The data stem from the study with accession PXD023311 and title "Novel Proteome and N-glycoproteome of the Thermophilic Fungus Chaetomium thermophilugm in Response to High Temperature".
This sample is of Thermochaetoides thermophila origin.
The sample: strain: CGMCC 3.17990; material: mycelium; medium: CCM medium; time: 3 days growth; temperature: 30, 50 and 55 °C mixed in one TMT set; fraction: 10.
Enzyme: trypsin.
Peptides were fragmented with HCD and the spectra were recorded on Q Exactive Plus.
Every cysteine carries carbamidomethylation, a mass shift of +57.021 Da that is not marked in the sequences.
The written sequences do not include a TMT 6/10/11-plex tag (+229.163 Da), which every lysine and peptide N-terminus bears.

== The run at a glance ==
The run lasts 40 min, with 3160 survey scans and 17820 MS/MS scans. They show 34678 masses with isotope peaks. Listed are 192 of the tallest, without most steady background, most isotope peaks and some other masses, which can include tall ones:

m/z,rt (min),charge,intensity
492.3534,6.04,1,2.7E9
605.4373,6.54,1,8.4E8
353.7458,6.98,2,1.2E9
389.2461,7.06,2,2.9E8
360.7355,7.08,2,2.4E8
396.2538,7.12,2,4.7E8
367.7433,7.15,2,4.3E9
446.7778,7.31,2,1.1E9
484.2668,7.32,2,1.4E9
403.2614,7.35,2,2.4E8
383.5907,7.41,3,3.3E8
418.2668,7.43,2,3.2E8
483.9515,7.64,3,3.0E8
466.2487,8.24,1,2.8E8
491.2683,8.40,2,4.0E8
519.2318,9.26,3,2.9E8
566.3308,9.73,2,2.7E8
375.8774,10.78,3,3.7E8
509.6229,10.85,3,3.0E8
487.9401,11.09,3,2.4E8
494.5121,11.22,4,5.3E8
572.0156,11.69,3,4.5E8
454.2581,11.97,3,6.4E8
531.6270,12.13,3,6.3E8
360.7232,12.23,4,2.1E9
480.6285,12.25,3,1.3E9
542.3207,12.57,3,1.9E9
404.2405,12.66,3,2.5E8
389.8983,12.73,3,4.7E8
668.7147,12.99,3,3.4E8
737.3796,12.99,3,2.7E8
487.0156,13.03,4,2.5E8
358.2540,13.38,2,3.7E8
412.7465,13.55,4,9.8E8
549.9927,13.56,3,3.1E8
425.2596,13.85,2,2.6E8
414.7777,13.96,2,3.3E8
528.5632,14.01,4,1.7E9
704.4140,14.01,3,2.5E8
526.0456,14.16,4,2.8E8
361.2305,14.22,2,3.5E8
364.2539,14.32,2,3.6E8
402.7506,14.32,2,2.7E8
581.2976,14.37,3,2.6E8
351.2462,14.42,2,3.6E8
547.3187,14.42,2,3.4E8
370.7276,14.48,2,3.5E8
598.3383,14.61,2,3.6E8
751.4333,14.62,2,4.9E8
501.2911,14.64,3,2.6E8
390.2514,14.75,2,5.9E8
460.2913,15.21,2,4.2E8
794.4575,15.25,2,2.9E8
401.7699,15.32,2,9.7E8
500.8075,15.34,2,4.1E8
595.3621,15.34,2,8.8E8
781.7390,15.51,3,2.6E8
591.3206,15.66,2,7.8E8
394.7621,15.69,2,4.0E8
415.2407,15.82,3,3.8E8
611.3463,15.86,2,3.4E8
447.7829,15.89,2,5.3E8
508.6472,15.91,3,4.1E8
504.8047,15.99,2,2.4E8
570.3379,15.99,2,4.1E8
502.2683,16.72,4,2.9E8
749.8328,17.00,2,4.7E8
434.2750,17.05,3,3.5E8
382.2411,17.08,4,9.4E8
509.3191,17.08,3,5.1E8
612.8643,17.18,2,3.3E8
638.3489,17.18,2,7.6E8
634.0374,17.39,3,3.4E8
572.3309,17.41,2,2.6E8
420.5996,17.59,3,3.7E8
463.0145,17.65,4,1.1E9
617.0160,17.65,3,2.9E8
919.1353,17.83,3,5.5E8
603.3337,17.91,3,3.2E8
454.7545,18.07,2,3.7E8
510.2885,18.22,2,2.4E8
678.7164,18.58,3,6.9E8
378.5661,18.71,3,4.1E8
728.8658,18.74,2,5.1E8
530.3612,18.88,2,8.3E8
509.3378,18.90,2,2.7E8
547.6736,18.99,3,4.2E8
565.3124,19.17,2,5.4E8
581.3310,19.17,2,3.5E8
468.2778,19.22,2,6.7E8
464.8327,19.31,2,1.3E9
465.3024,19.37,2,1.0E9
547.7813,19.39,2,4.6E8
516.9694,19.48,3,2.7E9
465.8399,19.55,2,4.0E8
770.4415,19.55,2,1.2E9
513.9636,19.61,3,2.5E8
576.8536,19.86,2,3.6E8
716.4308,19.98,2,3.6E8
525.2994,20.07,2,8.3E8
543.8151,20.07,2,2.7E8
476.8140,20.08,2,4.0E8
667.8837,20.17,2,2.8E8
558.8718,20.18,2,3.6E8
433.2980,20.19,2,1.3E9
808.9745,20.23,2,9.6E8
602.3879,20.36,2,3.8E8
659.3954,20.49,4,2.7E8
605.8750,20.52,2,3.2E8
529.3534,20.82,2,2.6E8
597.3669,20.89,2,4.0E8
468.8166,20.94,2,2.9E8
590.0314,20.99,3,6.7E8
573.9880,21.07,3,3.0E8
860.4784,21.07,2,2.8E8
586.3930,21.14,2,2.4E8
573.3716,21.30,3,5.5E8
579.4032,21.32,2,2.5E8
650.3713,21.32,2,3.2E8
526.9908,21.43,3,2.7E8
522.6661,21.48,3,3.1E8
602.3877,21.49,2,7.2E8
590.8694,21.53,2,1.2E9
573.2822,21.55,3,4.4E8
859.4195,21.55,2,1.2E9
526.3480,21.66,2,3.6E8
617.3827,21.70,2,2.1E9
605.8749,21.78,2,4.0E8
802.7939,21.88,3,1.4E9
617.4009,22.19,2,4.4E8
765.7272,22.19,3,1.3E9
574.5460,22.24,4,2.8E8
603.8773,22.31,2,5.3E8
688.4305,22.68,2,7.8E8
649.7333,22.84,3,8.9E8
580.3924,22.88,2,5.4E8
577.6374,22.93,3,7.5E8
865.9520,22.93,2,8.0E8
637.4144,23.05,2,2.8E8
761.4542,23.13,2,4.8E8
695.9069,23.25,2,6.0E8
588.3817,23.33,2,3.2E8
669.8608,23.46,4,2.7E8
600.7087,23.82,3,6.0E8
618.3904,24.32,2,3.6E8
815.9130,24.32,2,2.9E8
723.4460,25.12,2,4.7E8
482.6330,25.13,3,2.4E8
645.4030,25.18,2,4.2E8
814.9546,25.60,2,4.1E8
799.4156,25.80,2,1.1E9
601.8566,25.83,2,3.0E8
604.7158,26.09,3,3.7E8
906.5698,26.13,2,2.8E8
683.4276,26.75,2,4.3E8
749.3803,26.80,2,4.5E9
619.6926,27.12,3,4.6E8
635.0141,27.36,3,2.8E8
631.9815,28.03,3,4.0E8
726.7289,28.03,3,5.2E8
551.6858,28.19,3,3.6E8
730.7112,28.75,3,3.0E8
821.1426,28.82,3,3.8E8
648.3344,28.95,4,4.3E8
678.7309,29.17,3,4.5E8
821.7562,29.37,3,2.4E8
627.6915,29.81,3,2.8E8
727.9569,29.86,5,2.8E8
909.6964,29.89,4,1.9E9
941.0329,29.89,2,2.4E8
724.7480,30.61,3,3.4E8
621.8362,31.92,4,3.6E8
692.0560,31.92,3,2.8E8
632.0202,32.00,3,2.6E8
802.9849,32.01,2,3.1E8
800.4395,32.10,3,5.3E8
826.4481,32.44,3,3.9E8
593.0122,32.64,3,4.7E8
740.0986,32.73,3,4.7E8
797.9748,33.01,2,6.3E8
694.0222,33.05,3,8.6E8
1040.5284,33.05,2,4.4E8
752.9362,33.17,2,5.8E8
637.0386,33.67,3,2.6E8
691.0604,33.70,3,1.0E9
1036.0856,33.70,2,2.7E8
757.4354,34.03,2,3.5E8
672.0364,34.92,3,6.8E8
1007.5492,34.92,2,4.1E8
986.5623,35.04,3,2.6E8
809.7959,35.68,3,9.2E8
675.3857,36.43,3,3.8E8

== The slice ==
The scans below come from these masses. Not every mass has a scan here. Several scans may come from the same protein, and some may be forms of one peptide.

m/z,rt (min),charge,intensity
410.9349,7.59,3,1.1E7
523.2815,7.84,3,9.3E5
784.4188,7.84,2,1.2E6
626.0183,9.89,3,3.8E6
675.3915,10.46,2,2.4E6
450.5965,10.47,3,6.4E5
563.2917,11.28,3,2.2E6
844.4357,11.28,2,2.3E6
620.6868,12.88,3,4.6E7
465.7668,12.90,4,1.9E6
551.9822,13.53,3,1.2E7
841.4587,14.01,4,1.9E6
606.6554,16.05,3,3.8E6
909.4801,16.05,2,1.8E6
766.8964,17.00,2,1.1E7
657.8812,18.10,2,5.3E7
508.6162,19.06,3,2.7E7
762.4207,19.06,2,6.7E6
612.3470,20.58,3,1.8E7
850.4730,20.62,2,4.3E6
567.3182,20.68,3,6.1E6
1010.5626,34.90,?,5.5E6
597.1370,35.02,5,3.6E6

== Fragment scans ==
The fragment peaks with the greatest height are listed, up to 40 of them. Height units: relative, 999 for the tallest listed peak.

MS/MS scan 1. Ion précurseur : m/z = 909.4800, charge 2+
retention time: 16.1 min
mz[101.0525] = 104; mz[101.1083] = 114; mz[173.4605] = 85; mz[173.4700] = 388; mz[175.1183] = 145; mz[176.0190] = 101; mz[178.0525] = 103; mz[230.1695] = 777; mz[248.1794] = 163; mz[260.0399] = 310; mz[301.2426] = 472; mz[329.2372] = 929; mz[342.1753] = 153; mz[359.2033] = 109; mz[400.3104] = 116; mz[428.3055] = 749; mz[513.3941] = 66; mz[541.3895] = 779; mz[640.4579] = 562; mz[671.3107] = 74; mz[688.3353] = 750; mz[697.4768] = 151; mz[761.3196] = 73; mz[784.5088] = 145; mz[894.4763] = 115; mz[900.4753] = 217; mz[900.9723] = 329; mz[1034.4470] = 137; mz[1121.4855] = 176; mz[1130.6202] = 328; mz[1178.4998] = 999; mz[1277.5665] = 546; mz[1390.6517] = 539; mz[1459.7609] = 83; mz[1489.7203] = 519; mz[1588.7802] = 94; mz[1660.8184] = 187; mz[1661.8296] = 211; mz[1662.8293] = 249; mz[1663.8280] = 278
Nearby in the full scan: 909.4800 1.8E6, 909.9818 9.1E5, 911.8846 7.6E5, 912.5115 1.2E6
Assigned peaks: 175.1183 is y_1; 230.1695 is whole tag; 301.2426 is a_1; 329.2372 is b_1; 342.1753 is y_3-NH3; 359.2033 is y_3; 400.3104 is a_2; 428.3055 is b_2; 513.3941 is a_3; 541.3895 is b_3; 640.4579 is b_4; 671.3107 is y_6-NH3; 688.3353 is y_6; 697.4768 is b_5; 784.5088 is b_6; 900.4753 is p-H2O^2; 900.9723 is p-NH3^2; 1034.4470 is y_10; 1121.4855 is y_11; 1130.6202 is b_10; 1178.4998 is y_12; 1277.5665 is y_13; 1390.6517 is y_14; 1459.7609 is b_13; 1489.7203 is y_15
Best candidate: VVLVGSSSGDQNSPSR (99%)

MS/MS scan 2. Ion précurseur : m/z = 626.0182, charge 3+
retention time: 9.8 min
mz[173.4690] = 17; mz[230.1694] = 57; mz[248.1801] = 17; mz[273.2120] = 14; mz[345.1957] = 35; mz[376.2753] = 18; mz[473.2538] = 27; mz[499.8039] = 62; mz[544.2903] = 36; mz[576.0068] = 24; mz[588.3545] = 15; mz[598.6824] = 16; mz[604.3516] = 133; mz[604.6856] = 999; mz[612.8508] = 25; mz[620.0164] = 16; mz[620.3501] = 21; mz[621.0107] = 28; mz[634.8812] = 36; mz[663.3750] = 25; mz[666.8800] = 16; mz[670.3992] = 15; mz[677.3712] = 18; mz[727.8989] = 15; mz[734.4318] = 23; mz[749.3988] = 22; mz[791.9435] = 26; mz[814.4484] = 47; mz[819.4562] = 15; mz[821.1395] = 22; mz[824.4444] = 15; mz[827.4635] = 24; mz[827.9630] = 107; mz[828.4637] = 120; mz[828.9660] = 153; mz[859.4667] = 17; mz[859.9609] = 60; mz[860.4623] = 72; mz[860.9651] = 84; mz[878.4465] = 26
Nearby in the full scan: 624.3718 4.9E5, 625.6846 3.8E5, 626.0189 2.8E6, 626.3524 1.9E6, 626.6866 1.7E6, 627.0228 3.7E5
Assigned peaks: 230.1694 is whole tag; 345.1957 is b_1; 376.2753 is y_1; 473.2538 is b_2; 499.8039 is b_5^2; 544.2903 is b_3; 588.3545 is y_3-CH4SO; 604.6856 is p-CH4SO^3; 612.8508 is b_7^2; 620.0164 is p-H2O^3; 620.3501 is p-H2O^3 iso1; 634.8812 is y_7-CH4SO^2; 666.8800 is y_7^2; 677.3712 is b_8^2; 814.4484 is y_5-CH4SO; 878.4465 is y_5
Best candidate: DQAPKPEEM(ox)K (99%)

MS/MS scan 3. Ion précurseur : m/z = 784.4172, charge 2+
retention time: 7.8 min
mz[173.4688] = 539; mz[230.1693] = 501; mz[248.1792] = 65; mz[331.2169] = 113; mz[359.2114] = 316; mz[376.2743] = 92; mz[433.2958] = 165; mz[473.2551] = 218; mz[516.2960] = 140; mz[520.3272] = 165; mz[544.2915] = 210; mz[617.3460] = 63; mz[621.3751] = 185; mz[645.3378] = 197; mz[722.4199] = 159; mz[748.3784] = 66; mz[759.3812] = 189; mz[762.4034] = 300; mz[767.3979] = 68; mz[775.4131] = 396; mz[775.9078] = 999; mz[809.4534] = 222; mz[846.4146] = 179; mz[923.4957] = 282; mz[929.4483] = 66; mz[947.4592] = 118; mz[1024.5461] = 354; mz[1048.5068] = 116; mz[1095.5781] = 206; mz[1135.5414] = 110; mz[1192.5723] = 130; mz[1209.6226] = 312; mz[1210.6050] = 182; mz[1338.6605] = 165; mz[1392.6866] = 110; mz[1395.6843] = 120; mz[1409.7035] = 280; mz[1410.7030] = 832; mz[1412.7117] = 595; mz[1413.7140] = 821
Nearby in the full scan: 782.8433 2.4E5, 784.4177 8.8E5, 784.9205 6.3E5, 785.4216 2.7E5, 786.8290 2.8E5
Assigned peaks: 230.1693 is whole tag; 331.2169 is a_1; 359.2114 is b_1; 376.2743 is y_1; 433.2958 is y_2; 473.2551 is b_2; 516.2960 is a_3; 520.3272 is y_3; 544.2915 is b_3; 617.3460 is a_4; 621.3751 is y_4; 645.3378 is b_4; 722.4199 is y_5; 759.3812 is b_5; 775.4131 is p-H2O^2; 775.9078 is p-NH3^2; 809.4534 is y_6; 846.4146 is b_6; 923.4957 is y_7; 929.4483 is b_7-H2O; 947.4592 is b_7; 1024.5461 is y_8; 1048.5068 is b_8; 1095.5781 is y_9; 1135.5414 is b_9; 1209.6226 is y_10
Best candidate: ENATNSTTSGK (99%)

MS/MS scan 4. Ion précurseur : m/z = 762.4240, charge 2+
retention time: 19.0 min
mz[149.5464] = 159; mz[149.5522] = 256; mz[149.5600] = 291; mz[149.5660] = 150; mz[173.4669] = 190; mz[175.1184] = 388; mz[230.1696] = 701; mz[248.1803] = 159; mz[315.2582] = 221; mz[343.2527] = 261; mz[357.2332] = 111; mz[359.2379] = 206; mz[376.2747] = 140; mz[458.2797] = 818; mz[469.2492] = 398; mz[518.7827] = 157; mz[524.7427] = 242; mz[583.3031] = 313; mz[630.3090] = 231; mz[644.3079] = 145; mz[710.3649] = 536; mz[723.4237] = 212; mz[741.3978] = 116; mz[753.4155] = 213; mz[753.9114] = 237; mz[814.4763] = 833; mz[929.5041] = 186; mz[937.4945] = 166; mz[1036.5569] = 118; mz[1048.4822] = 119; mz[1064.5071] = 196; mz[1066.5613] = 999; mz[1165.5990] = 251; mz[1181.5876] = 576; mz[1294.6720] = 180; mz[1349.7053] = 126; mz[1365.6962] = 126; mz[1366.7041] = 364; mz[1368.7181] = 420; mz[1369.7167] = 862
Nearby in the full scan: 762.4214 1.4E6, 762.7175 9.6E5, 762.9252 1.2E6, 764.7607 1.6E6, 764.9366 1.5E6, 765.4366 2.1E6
Assigned peaks: 175.1184 is y_1; 230.1696 is whole tag; 315.2582 is a_1; 343.2527 is b_1; 359.2379 is y_3; 458.2797 is b_2; 469.2492 is b_6^2; 518.7827 is b_7^2; 583.3031 is b_8^2; 710.3649 is b_4; 753.4155 is p-H2O^2; 753.9114 is p-NH3^2; 814.4763 is y_7; 929.5041 is y_8; 937.4945 is b_6; 1036.5569 is b_7; 1066.5613 is y_9; 1165.5990 is b_8; 1181.5876 is y_10
Best candidate: IDHDLNVELAR (99%)

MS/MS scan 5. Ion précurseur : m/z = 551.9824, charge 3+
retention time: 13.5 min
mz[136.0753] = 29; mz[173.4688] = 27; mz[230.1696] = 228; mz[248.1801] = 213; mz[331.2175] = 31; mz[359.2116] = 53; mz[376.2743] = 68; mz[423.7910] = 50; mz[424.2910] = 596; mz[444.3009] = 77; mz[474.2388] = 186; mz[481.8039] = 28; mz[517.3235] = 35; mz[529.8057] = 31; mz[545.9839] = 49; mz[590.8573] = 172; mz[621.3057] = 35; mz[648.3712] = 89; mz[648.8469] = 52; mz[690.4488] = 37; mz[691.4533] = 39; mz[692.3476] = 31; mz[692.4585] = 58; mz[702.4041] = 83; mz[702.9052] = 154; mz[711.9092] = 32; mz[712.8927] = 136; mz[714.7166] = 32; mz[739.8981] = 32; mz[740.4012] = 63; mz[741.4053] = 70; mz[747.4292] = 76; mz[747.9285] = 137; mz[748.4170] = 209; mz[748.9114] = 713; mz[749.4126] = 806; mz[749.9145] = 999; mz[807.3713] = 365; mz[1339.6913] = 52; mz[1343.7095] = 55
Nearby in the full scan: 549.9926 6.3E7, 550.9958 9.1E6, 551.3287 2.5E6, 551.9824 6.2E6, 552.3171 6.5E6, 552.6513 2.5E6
Assigned peaks: 230.1696 is whole tag; 331.2175 is a_1; 359.2116 is b_1; 376.2743 is y_1; 424.2910 is y_4^2; 474.2388 is b_2; 481.8039 is y_5^2; 517.3235 is y_6^2; 545.9839 is p-H2O^3; 590.8573 is y_7^2; 621.3057 is b_3; 648.3712 is y_8^2; 692.3476 is b_4; 807.3713 is b_5
Best candidate: EDFADGGKK (99%)

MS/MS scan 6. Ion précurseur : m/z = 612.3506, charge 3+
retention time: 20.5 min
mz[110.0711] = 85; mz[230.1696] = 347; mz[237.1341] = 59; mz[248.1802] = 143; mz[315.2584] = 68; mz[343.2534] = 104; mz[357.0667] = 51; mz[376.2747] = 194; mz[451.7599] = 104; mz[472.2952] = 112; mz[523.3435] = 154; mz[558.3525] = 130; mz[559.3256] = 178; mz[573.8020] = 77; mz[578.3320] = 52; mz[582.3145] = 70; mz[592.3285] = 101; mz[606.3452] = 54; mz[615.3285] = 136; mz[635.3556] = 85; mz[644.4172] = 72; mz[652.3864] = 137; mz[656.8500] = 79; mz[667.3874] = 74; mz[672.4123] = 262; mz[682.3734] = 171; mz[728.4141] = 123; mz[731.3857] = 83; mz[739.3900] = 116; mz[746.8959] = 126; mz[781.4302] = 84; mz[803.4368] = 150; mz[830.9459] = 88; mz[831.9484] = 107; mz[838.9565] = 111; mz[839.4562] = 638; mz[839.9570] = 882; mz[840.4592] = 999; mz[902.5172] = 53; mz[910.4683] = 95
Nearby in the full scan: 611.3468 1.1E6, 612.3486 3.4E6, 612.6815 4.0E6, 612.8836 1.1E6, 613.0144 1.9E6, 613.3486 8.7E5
Assigned peaks: 230.1696 is whole tag; 315.2584 is a_1; 343.2534 is b_1; 376.2747 is y_1; 472.2952 is b_2; 523.3435 is y_2; 559.3256 is b_3; 573.8020 is y_7-NH3^2; 582.3145 is y_7^2; 592.3285 is b_8^2; 606.3452 is p-H2O^3; 635.3556 is y_3-NH3; 644.4172 is a_4; 652.3864 is y_3; 656.8500 is b_9^2; 672.4123 is b_4; 682.3734 is y_9^2; 746.8959 is y_10^2; 781.4302 is y_4; 910.4683 is y_5
Best candidate: LESIPREEEFK (90%)

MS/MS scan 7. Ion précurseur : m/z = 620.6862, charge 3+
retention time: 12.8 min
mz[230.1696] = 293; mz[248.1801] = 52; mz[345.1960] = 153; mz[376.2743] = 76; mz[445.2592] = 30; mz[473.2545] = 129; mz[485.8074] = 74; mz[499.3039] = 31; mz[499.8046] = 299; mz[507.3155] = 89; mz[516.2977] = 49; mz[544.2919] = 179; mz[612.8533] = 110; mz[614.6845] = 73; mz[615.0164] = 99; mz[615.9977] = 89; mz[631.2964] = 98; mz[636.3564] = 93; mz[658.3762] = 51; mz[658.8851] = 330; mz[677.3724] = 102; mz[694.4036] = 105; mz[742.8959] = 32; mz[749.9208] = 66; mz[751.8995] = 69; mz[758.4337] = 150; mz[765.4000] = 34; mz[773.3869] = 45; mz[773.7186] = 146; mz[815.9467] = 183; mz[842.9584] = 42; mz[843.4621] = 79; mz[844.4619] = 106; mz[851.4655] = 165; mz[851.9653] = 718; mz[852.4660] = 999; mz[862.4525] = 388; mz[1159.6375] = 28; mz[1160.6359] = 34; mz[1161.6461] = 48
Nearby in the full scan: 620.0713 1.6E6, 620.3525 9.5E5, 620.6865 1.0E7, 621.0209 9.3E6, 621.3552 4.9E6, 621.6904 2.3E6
Against scan 2, this peptide measures about 16.00 Da lighter. Shared peaks include that scan's b_1, b_2, b_3, b_5^2, b_7^2, b_8^2 and y_1. Shifted by that mass, divided by the ion's charge: scan 2's y_5 to 862.4525, y_7^2 to 658.8851.
Assigned peaks: 230.1696 is whole tag; 345.1960 is b_1; 376.2743 is y_1; 445.2592 is a_2; 473.2545 is b_2; 499.8046 is b_5^2; 507.3155 is y_2; 516.2977 is a_3; 544.2919 is b_3; 612.8533 is b_7^2; 614.6845 is p-H2O^3; 615.0164 is p-NH3^3; 636.3564 is y_3; 658.8851 is y_7^2; 677.3724 is b_8^2; 694.4036 is y_8^2; 742.8959 is b_9^2; 749.9208 is y_9-NH3^2; 758.4337 is y_9^2; 765.4000 is y_4; 862.4525 is y_5
Best candidate: DQAPKPEEMK (99%)

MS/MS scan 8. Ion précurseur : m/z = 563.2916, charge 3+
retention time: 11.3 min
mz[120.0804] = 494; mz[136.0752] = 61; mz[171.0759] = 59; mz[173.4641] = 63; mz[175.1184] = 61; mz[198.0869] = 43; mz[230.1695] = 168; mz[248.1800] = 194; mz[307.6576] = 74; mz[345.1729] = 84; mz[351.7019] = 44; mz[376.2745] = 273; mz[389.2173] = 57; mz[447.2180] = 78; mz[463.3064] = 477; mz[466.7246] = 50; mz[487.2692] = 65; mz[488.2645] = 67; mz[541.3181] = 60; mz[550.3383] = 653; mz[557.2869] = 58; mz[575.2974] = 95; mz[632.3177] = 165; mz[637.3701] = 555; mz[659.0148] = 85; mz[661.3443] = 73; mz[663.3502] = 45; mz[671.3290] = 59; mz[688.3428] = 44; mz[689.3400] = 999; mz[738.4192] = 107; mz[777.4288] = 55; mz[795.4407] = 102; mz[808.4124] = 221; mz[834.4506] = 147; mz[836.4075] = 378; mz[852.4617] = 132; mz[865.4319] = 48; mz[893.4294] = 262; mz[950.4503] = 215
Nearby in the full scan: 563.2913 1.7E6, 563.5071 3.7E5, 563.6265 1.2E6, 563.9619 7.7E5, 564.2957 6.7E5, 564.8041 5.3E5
Assigned peaks: 120.0804 is imm F; 230.1695 is whole tag; 376.2745 is y_1; 389.2173 is y_6-H2O^2; 463.3064 is y_2; 488.2645 is b_4; 550.3383 is y_3; 557.2869 is y_10^2; 575.2974 is b_5; 632.3177 is b_6; 637.3701 is y_4; 661.3443 is a_7; 671.3290 is b_7-H2O; 689.3400 is b_7; 738.4192 is y_5; 777.4288 is y_6-H2O; 795.4407 is y_6; 808.4124 is a_8; 834.4506 is y_7-H2O; 836.4075 is b_8; 852.4617 is y_7; 865.4319 is a_9; 893.4294 is b_9; 950.4503 is b_10
Best candidate: GGSGSGGFGGTSSSK (99%)

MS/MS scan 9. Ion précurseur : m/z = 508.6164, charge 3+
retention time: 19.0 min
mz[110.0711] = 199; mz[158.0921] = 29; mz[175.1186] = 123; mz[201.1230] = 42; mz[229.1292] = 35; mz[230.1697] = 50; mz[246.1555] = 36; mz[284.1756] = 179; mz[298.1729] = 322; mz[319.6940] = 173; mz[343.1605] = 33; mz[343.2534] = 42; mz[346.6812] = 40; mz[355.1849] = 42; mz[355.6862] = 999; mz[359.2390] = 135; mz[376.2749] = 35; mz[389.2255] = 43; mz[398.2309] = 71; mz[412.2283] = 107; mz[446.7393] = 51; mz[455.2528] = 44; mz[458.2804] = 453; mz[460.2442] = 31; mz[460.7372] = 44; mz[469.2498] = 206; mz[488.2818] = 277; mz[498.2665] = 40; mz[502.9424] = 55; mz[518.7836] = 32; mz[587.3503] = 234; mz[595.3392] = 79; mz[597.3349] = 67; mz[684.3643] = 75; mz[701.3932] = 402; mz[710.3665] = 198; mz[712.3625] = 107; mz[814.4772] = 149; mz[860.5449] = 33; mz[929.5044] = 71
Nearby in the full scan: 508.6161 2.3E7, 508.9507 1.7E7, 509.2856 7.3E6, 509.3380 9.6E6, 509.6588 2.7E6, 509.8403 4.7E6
Same neutral mass as scan 4, at another charge and at about the same time. The peaks in common include that scan's b_2, b_4, b_6^2, b_7^2, y_1, y_3, y_7 and y_8.
Assigned peaks: 110.0711 is imm H; 158.0921 is y_1-NH3; 175.1186 is y_1; 229.1292 is y_2-NH3; 230.1697 is whole tag; 246.1555 is y_2; 298.1729 is b_3^2; 343.1605 is int(DLN); 343.2534 is b_1; 346.6812 is b_4-H2O^2; 355.6862 is b_4^2; 359.2390 is y_3; 412.2283 is b_5^2; 458.2804 is b_2; 460.2442 is b_6-H2O^2; 460.7372 is b_6-NH3^2; 469.2498 is b_6^2; 488.2818 is y_4; 502.9424 is p-NH3^3; 518.7836 is b_7^2; 587.3503 is y_5; 595.3392 is b_3; 684.3643 is y_6-NH3; 701.3932 is y_6; 710.3665 is b_4; 814.4772 is y_7; 929.5044 is y_8
Best candidate: IDHDLNVELAR (99%)

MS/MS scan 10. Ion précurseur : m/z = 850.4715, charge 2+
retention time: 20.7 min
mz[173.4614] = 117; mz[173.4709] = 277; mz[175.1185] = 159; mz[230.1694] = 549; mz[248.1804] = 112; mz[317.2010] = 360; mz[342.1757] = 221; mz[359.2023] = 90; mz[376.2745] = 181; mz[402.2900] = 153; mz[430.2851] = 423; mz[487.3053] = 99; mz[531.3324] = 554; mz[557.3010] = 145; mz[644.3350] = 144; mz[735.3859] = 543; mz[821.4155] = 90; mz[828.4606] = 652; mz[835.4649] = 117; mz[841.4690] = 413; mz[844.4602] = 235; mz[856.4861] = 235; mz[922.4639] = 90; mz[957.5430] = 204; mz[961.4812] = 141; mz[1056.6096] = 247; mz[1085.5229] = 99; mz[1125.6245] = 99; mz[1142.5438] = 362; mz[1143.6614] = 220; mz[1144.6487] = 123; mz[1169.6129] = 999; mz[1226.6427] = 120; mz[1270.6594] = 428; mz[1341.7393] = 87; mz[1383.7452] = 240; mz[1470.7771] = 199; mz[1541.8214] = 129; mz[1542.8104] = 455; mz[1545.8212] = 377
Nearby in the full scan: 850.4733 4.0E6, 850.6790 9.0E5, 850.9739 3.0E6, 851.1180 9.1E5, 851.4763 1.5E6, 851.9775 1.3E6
Assigned peaks: 175.1185 is y_1; 230.1694 is whole tag; 317.2010 is b_1; 342.1757 is y_3-NH3; 359.2023 is y_3; 402.2900 is a_2; 430.2851 is b_2; 531.3324 is b_3; 557.3010 is y_5; 644.3350 is y_6; 841.4690 is p-H2O^2; 844.4602 is b_6; 856.4861 is y_8; 957.5430 is b_7; 1056.6096 is b_8; 1125.6245 is b_9-H2O; 1169.6129 is y_11; 1270.6594 is y_12; 1341.7393 is b_11; 1383.7452 is y_13
Best candidate: SITPSELVSPTPSR (99%)

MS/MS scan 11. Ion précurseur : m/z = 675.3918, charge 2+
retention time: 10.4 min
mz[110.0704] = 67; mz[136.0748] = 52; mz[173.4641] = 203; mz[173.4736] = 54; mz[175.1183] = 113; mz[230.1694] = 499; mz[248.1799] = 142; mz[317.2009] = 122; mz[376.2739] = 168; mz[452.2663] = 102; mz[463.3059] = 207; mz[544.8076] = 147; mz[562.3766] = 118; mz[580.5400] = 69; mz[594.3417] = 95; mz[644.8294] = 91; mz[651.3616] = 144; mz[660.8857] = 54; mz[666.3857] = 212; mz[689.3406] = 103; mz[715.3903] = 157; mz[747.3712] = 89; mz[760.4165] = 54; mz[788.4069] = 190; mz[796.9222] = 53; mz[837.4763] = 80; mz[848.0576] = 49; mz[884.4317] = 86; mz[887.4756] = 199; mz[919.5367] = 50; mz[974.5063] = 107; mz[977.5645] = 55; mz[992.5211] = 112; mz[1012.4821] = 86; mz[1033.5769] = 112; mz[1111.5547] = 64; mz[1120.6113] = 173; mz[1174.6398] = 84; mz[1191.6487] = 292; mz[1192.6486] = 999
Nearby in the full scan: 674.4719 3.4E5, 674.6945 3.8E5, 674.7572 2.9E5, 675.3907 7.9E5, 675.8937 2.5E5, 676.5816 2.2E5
Assigned peaks: 230.1694 is whole tag; 317.2009 is b_1; 376.2739 is y_1; 463.3059 is y_2; 562.3766 is y_3; 666.3857 is p-H2O^2; 689.3406 is b_7; 760.4165 is a_8; 788.4069 is b_8; 887.4756 is b_9; 919.5367 is y_8; 974.5063 is b_10; 1033.5769 is y_10
Best candidate: SGGGGGSVVSK (99%)

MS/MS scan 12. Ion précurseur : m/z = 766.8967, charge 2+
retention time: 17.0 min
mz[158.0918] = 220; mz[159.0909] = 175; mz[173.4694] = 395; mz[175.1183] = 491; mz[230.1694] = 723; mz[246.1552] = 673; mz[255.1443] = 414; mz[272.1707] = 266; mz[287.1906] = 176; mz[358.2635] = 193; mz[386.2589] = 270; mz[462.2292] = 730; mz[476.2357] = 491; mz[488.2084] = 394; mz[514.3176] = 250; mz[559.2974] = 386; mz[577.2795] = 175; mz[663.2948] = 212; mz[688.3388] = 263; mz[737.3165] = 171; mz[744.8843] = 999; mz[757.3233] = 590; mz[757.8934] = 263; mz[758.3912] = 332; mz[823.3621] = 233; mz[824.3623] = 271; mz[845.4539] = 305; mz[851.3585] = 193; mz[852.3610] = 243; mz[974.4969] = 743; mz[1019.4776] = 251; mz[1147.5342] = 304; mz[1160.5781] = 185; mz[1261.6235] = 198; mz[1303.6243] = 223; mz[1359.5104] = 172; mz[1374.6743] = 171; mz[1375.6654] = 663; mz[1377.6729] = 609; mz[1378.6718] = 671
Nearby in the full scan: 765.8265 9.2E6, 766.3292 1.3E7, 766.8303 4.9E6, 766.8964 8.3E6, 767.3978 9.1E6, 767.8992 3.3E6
Assigned peaks: 158.0918 is y_1-NH3; 159.0909 is imm W; 175.1183 is y_1; 230.1694 is whole tag; 255.1443 is y_2-NH3; 272.1707 is y_2; 287.1906 is b_1; 358.2635 is a_2; 386.2589 is b_2; 514.3176 is b_3; 559.2974 is y_4; 688.3388 is y_5; 757.8934 is p-H2O^2; 758.3912 is p-H2O^2 iso1; 845.4539 is b_6; 974.4969 is b_7; 1019.4776 is y_8; 1147.5342 is y_9; 1160.5781 is b_8; 1261.6235 is b_9
Best candidate: GVQTTEEWTPR (99%)

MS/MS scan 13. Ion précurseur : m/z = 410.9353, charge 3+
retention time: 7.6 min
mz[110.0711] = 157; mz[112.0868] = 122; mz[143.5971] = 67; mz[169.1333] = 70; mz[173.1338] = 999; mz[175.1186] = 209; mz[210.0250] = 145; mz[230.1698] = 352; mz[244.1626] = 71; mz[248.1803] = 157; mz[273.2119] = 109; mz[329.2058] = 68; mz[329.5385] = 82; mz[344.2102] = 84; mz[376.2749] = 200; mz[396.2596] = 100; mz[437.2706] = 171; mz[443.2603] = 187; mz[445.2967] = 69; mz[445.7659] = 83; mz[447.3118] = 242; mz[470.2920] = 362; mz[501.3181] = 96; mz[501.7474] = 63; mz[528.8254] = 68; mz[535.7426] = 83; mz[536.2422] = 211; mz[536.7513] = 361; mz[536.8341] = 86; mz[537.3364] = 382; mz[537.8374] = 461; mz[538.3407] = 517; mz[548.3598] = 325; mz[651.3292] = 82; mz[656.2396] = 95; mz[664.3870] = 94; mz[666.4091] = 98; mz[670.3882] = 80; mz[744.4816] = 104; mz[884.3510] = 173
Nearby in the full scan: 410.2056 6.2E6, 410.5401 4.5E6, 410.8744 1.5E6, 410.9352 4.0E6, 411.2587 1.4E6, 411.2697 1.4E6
Assigned peaks: 112.0868 is imm R-NH3; 230.1698 is whole tag; 244.1626 is b_2^2; 376.2749 is y_1; 447.3118 is y_2; 470.2920 is b_2-NH3; 548.3598 is y_3; 666.4091 is b_4-NH3; 744.4816 is y_5
Best candidate: TRPVTAK (95%)

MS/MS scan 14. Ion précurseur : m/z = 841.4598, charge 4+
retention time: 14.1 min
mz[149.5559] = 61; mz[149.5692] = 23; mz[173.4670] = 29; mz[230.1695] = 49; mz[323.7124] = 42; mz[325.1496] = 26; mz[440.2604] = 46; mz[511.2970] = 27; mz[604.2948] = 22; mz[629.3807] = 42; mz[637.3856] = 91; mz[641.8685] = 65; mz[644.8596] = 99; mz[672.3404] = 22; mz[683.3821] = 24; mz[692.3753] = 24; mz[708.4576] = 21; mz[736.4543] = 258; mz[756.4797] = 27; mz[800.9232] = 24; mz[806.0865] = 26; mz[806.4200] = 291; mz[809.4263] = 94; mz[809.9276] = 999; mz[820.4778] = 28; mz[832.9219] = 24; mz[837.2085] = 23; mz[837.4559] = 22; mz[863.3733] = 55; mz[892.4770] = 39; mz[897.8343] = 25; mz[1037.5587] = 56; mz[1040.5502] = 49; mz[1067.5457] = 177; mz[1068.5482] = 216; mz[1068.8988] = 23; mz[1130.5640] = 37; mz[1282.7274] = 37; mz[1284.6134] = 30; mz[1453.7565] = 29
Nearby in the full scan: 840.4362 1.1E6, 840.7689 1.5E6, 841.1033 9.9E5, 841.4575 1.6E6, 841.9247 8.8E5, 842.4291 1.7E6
Assigned peaks: 230.1695 is whole tag; 323.7124 is y_3^2; 641.8685 is y_9^2; 644.8596 is b_8^2; 672.3404 is b_4; 892.4770 is b_13^2; 1037.5587 is y_17^2; 1040.5502 is b_16^2; 1282.7274 is y_9
Best candidate: ETPDTSAKPPAETPAQPPVEVN(deam)NKR at M+1 (55%); alternatively ETPDTSAKPPAETPAQPPVEVNN(deam)KR at M+1 (5%)

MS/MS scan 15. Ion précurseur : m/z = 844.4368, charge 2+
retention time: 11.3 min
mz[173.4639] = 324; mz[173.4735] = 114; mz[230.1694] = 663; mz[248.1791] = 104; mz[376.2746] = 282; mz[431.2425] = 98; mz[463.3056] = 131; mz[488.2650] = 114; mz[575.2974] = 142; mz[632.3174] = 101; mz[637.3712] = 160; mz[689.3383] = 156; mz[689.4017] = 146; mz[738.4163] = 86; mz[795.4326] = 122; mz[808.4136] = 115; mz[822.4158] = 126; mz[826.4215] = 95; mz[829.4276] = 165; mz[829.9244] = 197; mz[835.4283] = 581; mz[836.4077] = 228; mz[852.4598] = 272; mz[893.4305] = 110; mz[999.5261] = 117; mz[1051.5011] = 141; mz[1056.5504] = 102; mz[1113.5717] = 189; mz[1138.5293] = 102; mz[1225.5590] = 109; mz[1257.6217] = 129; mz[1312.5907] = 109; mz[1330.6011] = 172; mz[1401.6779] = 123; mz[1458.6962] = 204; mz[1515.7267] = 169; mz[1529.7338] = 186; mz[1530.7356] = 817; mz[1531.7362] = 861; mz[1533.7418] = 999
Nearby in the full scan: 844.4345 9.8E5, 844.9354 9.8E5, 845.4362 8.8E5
Same neutral mass as scan 8, at another charge and at about the same time. Recurring here: scan 8's b_8, b_9, y_1, y_2, y_4, y_5, y_6 and y_7.
Assigned peaks: 230.1694 is whole tag; 376.2746 is y_1; 431.2425 is b_3; 463.3056 is y_2; 488.2650 is b_4; 575.2974 is b_5; 632.3174 is b_6; 637.3712 is y_4; 689.3383 is b_7; 738.4163 is y_5; 795.4326 is y_6; 808.4136 is a_8; 835.4283 is p-H2O^2; 836.4077 is b_8; 852.4598 is y_7; 893.4305 is b_9; 999.5261 is y_8; 1051.5011 is b_11; 1056.5504 is y_9; 1113.5717 is y_10; 1138.5293 is b_12; 1225.5590 is b_13; 1257.6217 is y_12; 1312.5907 is b_14; 1401.6779 is y_14
Best candidate: GGSGSGGFGGTSSSK (99%)

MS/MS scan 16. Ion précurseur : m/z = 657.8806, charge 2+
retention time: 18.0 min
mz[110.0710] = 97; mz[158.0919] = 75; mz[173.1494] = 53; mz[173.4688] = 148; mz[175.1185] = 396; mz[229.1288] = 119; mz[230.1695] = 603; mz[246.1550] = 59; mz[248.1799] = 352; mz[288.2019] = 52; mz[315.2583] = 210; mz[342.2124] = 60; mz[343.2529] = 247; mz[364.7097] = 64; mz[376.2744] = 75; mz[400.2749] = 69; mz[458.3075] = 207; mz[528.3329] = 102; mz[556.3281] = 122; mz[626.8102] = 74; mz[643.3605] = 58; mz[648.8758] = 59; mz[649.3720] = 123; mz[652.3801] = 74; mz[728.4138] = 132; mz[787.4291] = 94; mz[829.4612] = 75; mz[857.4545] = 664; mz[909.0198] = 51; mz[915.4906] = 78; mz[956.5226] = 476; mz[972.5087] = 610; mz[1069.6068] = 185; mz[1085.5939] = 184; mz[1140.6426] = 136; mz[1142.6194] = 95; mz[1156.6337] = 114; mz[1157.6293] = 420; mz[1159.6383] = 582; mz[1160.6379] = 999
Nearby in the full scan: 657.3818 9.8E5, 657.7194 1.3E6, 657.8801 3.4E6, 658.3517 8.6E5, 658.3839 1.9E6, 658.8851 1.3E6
Assigned peaks: 158.0919 is y_1-NH3; 175.1185 is y_1; 229.1288 is y_2-NH3; 230.1695 is whole tag; 246.1550 is y_2; 315.2583 is a_1; 342.2124 is y_3-NH3; 343.2529 is b_1; 400.2749 is b_2; 458.3075 is y_4; 528.3329 is b_3; 648.8758 is p-H2O^2; 649.3720 is p-NH3^2; 728.4138 is b_5; 787.4291 is y_7; 829.4612 is a_6; 857.4545 is b_6; 915.4906 is y_8; 956.5226 is b_7; 972.5087 is y_9; 1069.6068 is b_8; 1140.6426 is b_9
Best candidate: IGQEAEVIAR (99%)

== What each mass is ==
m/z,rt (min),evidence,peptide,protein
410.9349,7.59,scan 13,TRPVTAK,PWWP domain-containing protein (G0S0B8)
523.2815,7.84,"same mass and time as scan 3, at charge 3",ENATNSTTSGK,AAA+ ATPase domain-containing protein (G0RZ07)
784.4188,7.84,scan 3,ENATNSTTSGK,AAA+ ATPase domain-containing protein (G0RZ07)
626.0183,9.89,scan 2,DQAPKPEEM(ox)K,PWWP domain-containing protein (G0S0B8)
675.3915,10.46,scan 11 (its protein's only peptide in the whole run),SGGGGGSVVSK,"Alpha-1,3-glucosyltransferase (G0S5M1) (rests on one peptide)"
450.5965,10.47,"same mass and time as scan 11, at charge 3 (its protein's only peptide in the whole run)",SGGGGGSVVSK,"Alpha-1,3-glucosyltransferase (G0S5M1) (rests on one peptide)"
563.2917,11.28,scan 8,GGSGSGGFGGTSSSK,AAA+ ATPase domain-containing protein (G0RZ07)
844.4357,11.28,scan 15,GGSGSGGFGGTSSSK,AAA+ ATPase domain-containing protein (G0RZ07)
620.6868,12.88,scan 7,DQAPKPEEMK,PWWP domain-containing protein (G0S0B8)
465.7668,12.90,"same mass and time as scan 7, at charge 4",DQAPKPEEMK,PWWP domain-containing protein (G0S0B8)
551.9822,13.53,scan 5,EDFADGGKK,PWWP domain-containing protein (G0S0B8)
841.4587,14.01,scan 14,ETPDTSAKPPAETPAQPPVEVN(deam)NKR at M+1 (uncertain),"AAA+ ATPase domain-containing protein (G0RZ07), if the peptide is right"
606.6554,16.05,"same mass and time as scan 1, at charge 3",VVLVGSSSGDQNSPSR,AAA+ ATPase domain-containing protein (G0RZ07)
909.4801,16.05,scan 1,VVLVGSSSGDQNSPSR,AAA+ ATPase domain-containing protein (G0RZ07)
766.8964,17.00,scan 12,GVQTTEEWTPR,Putative dynein intermediate chain protein (G0SCF1)
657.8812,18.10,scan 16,IGQEAEVIAR,NAD-dependent epimerase/dehydratase domain-containing protein (G0SA86)
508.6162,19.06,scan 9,IDHDLNVELAR,NAD-dependent epimerase/dehydratase domain-containing protein (G0SA86)
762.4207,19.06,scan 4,IDHDLNVELAR,NAD-dependent epimerase/dehydratase domain-containing protein (G0SA86)
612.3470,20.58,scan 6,LESIPREEEFK,PWWP domain-containing protein (G0S0B8)
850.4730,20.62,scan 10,SITPSELVSPTPSR,Putative dynein intermediate chain protein (G0SCF1)
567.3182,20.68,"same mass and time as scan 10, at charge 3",SITPSELVSPTPSR,Putative dynein intermediate chain protein (G0SCF1)
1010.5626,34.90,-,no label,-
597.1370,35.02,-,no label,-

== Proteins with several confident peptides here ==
- Scans 1, 3, 8 and 15: 3 peptides of AAA+ ATPase domain-containing protein (CTHT_0001250, G0RZ07, Chaetomium thermophilum). These scans cover residues 118-128, 568-583 and 753-767 of its 1127 residues. Scan 14 may belong here too.
- Scans 2, 5, 6, 7 and 13: 4 peptides of PWWP domain-containing protein (CTHT_0009460, G0S0B8, Chaetomium thermophilum). These scans cover residues 176-182, 190-198, 394-403 and 438-448 of its 544 residues.
- Scans 4, 9 and 16: 2 peptides of NAD-dependent epimerase/dehydratase domain-containing protein (CTHT_0041370, G0SA86, Chaetomium thermophilum). These scans cover residues 92-102 and 190-199 of its 235 residues.
- Scans 10 and 12: 2 peptides of Putative dynein intermediate chain protein (CTHT_0056990, G0SCF1, Chaetomium thermophilum). These scans cover residues 33-46 and 133-143 of its 707 residues.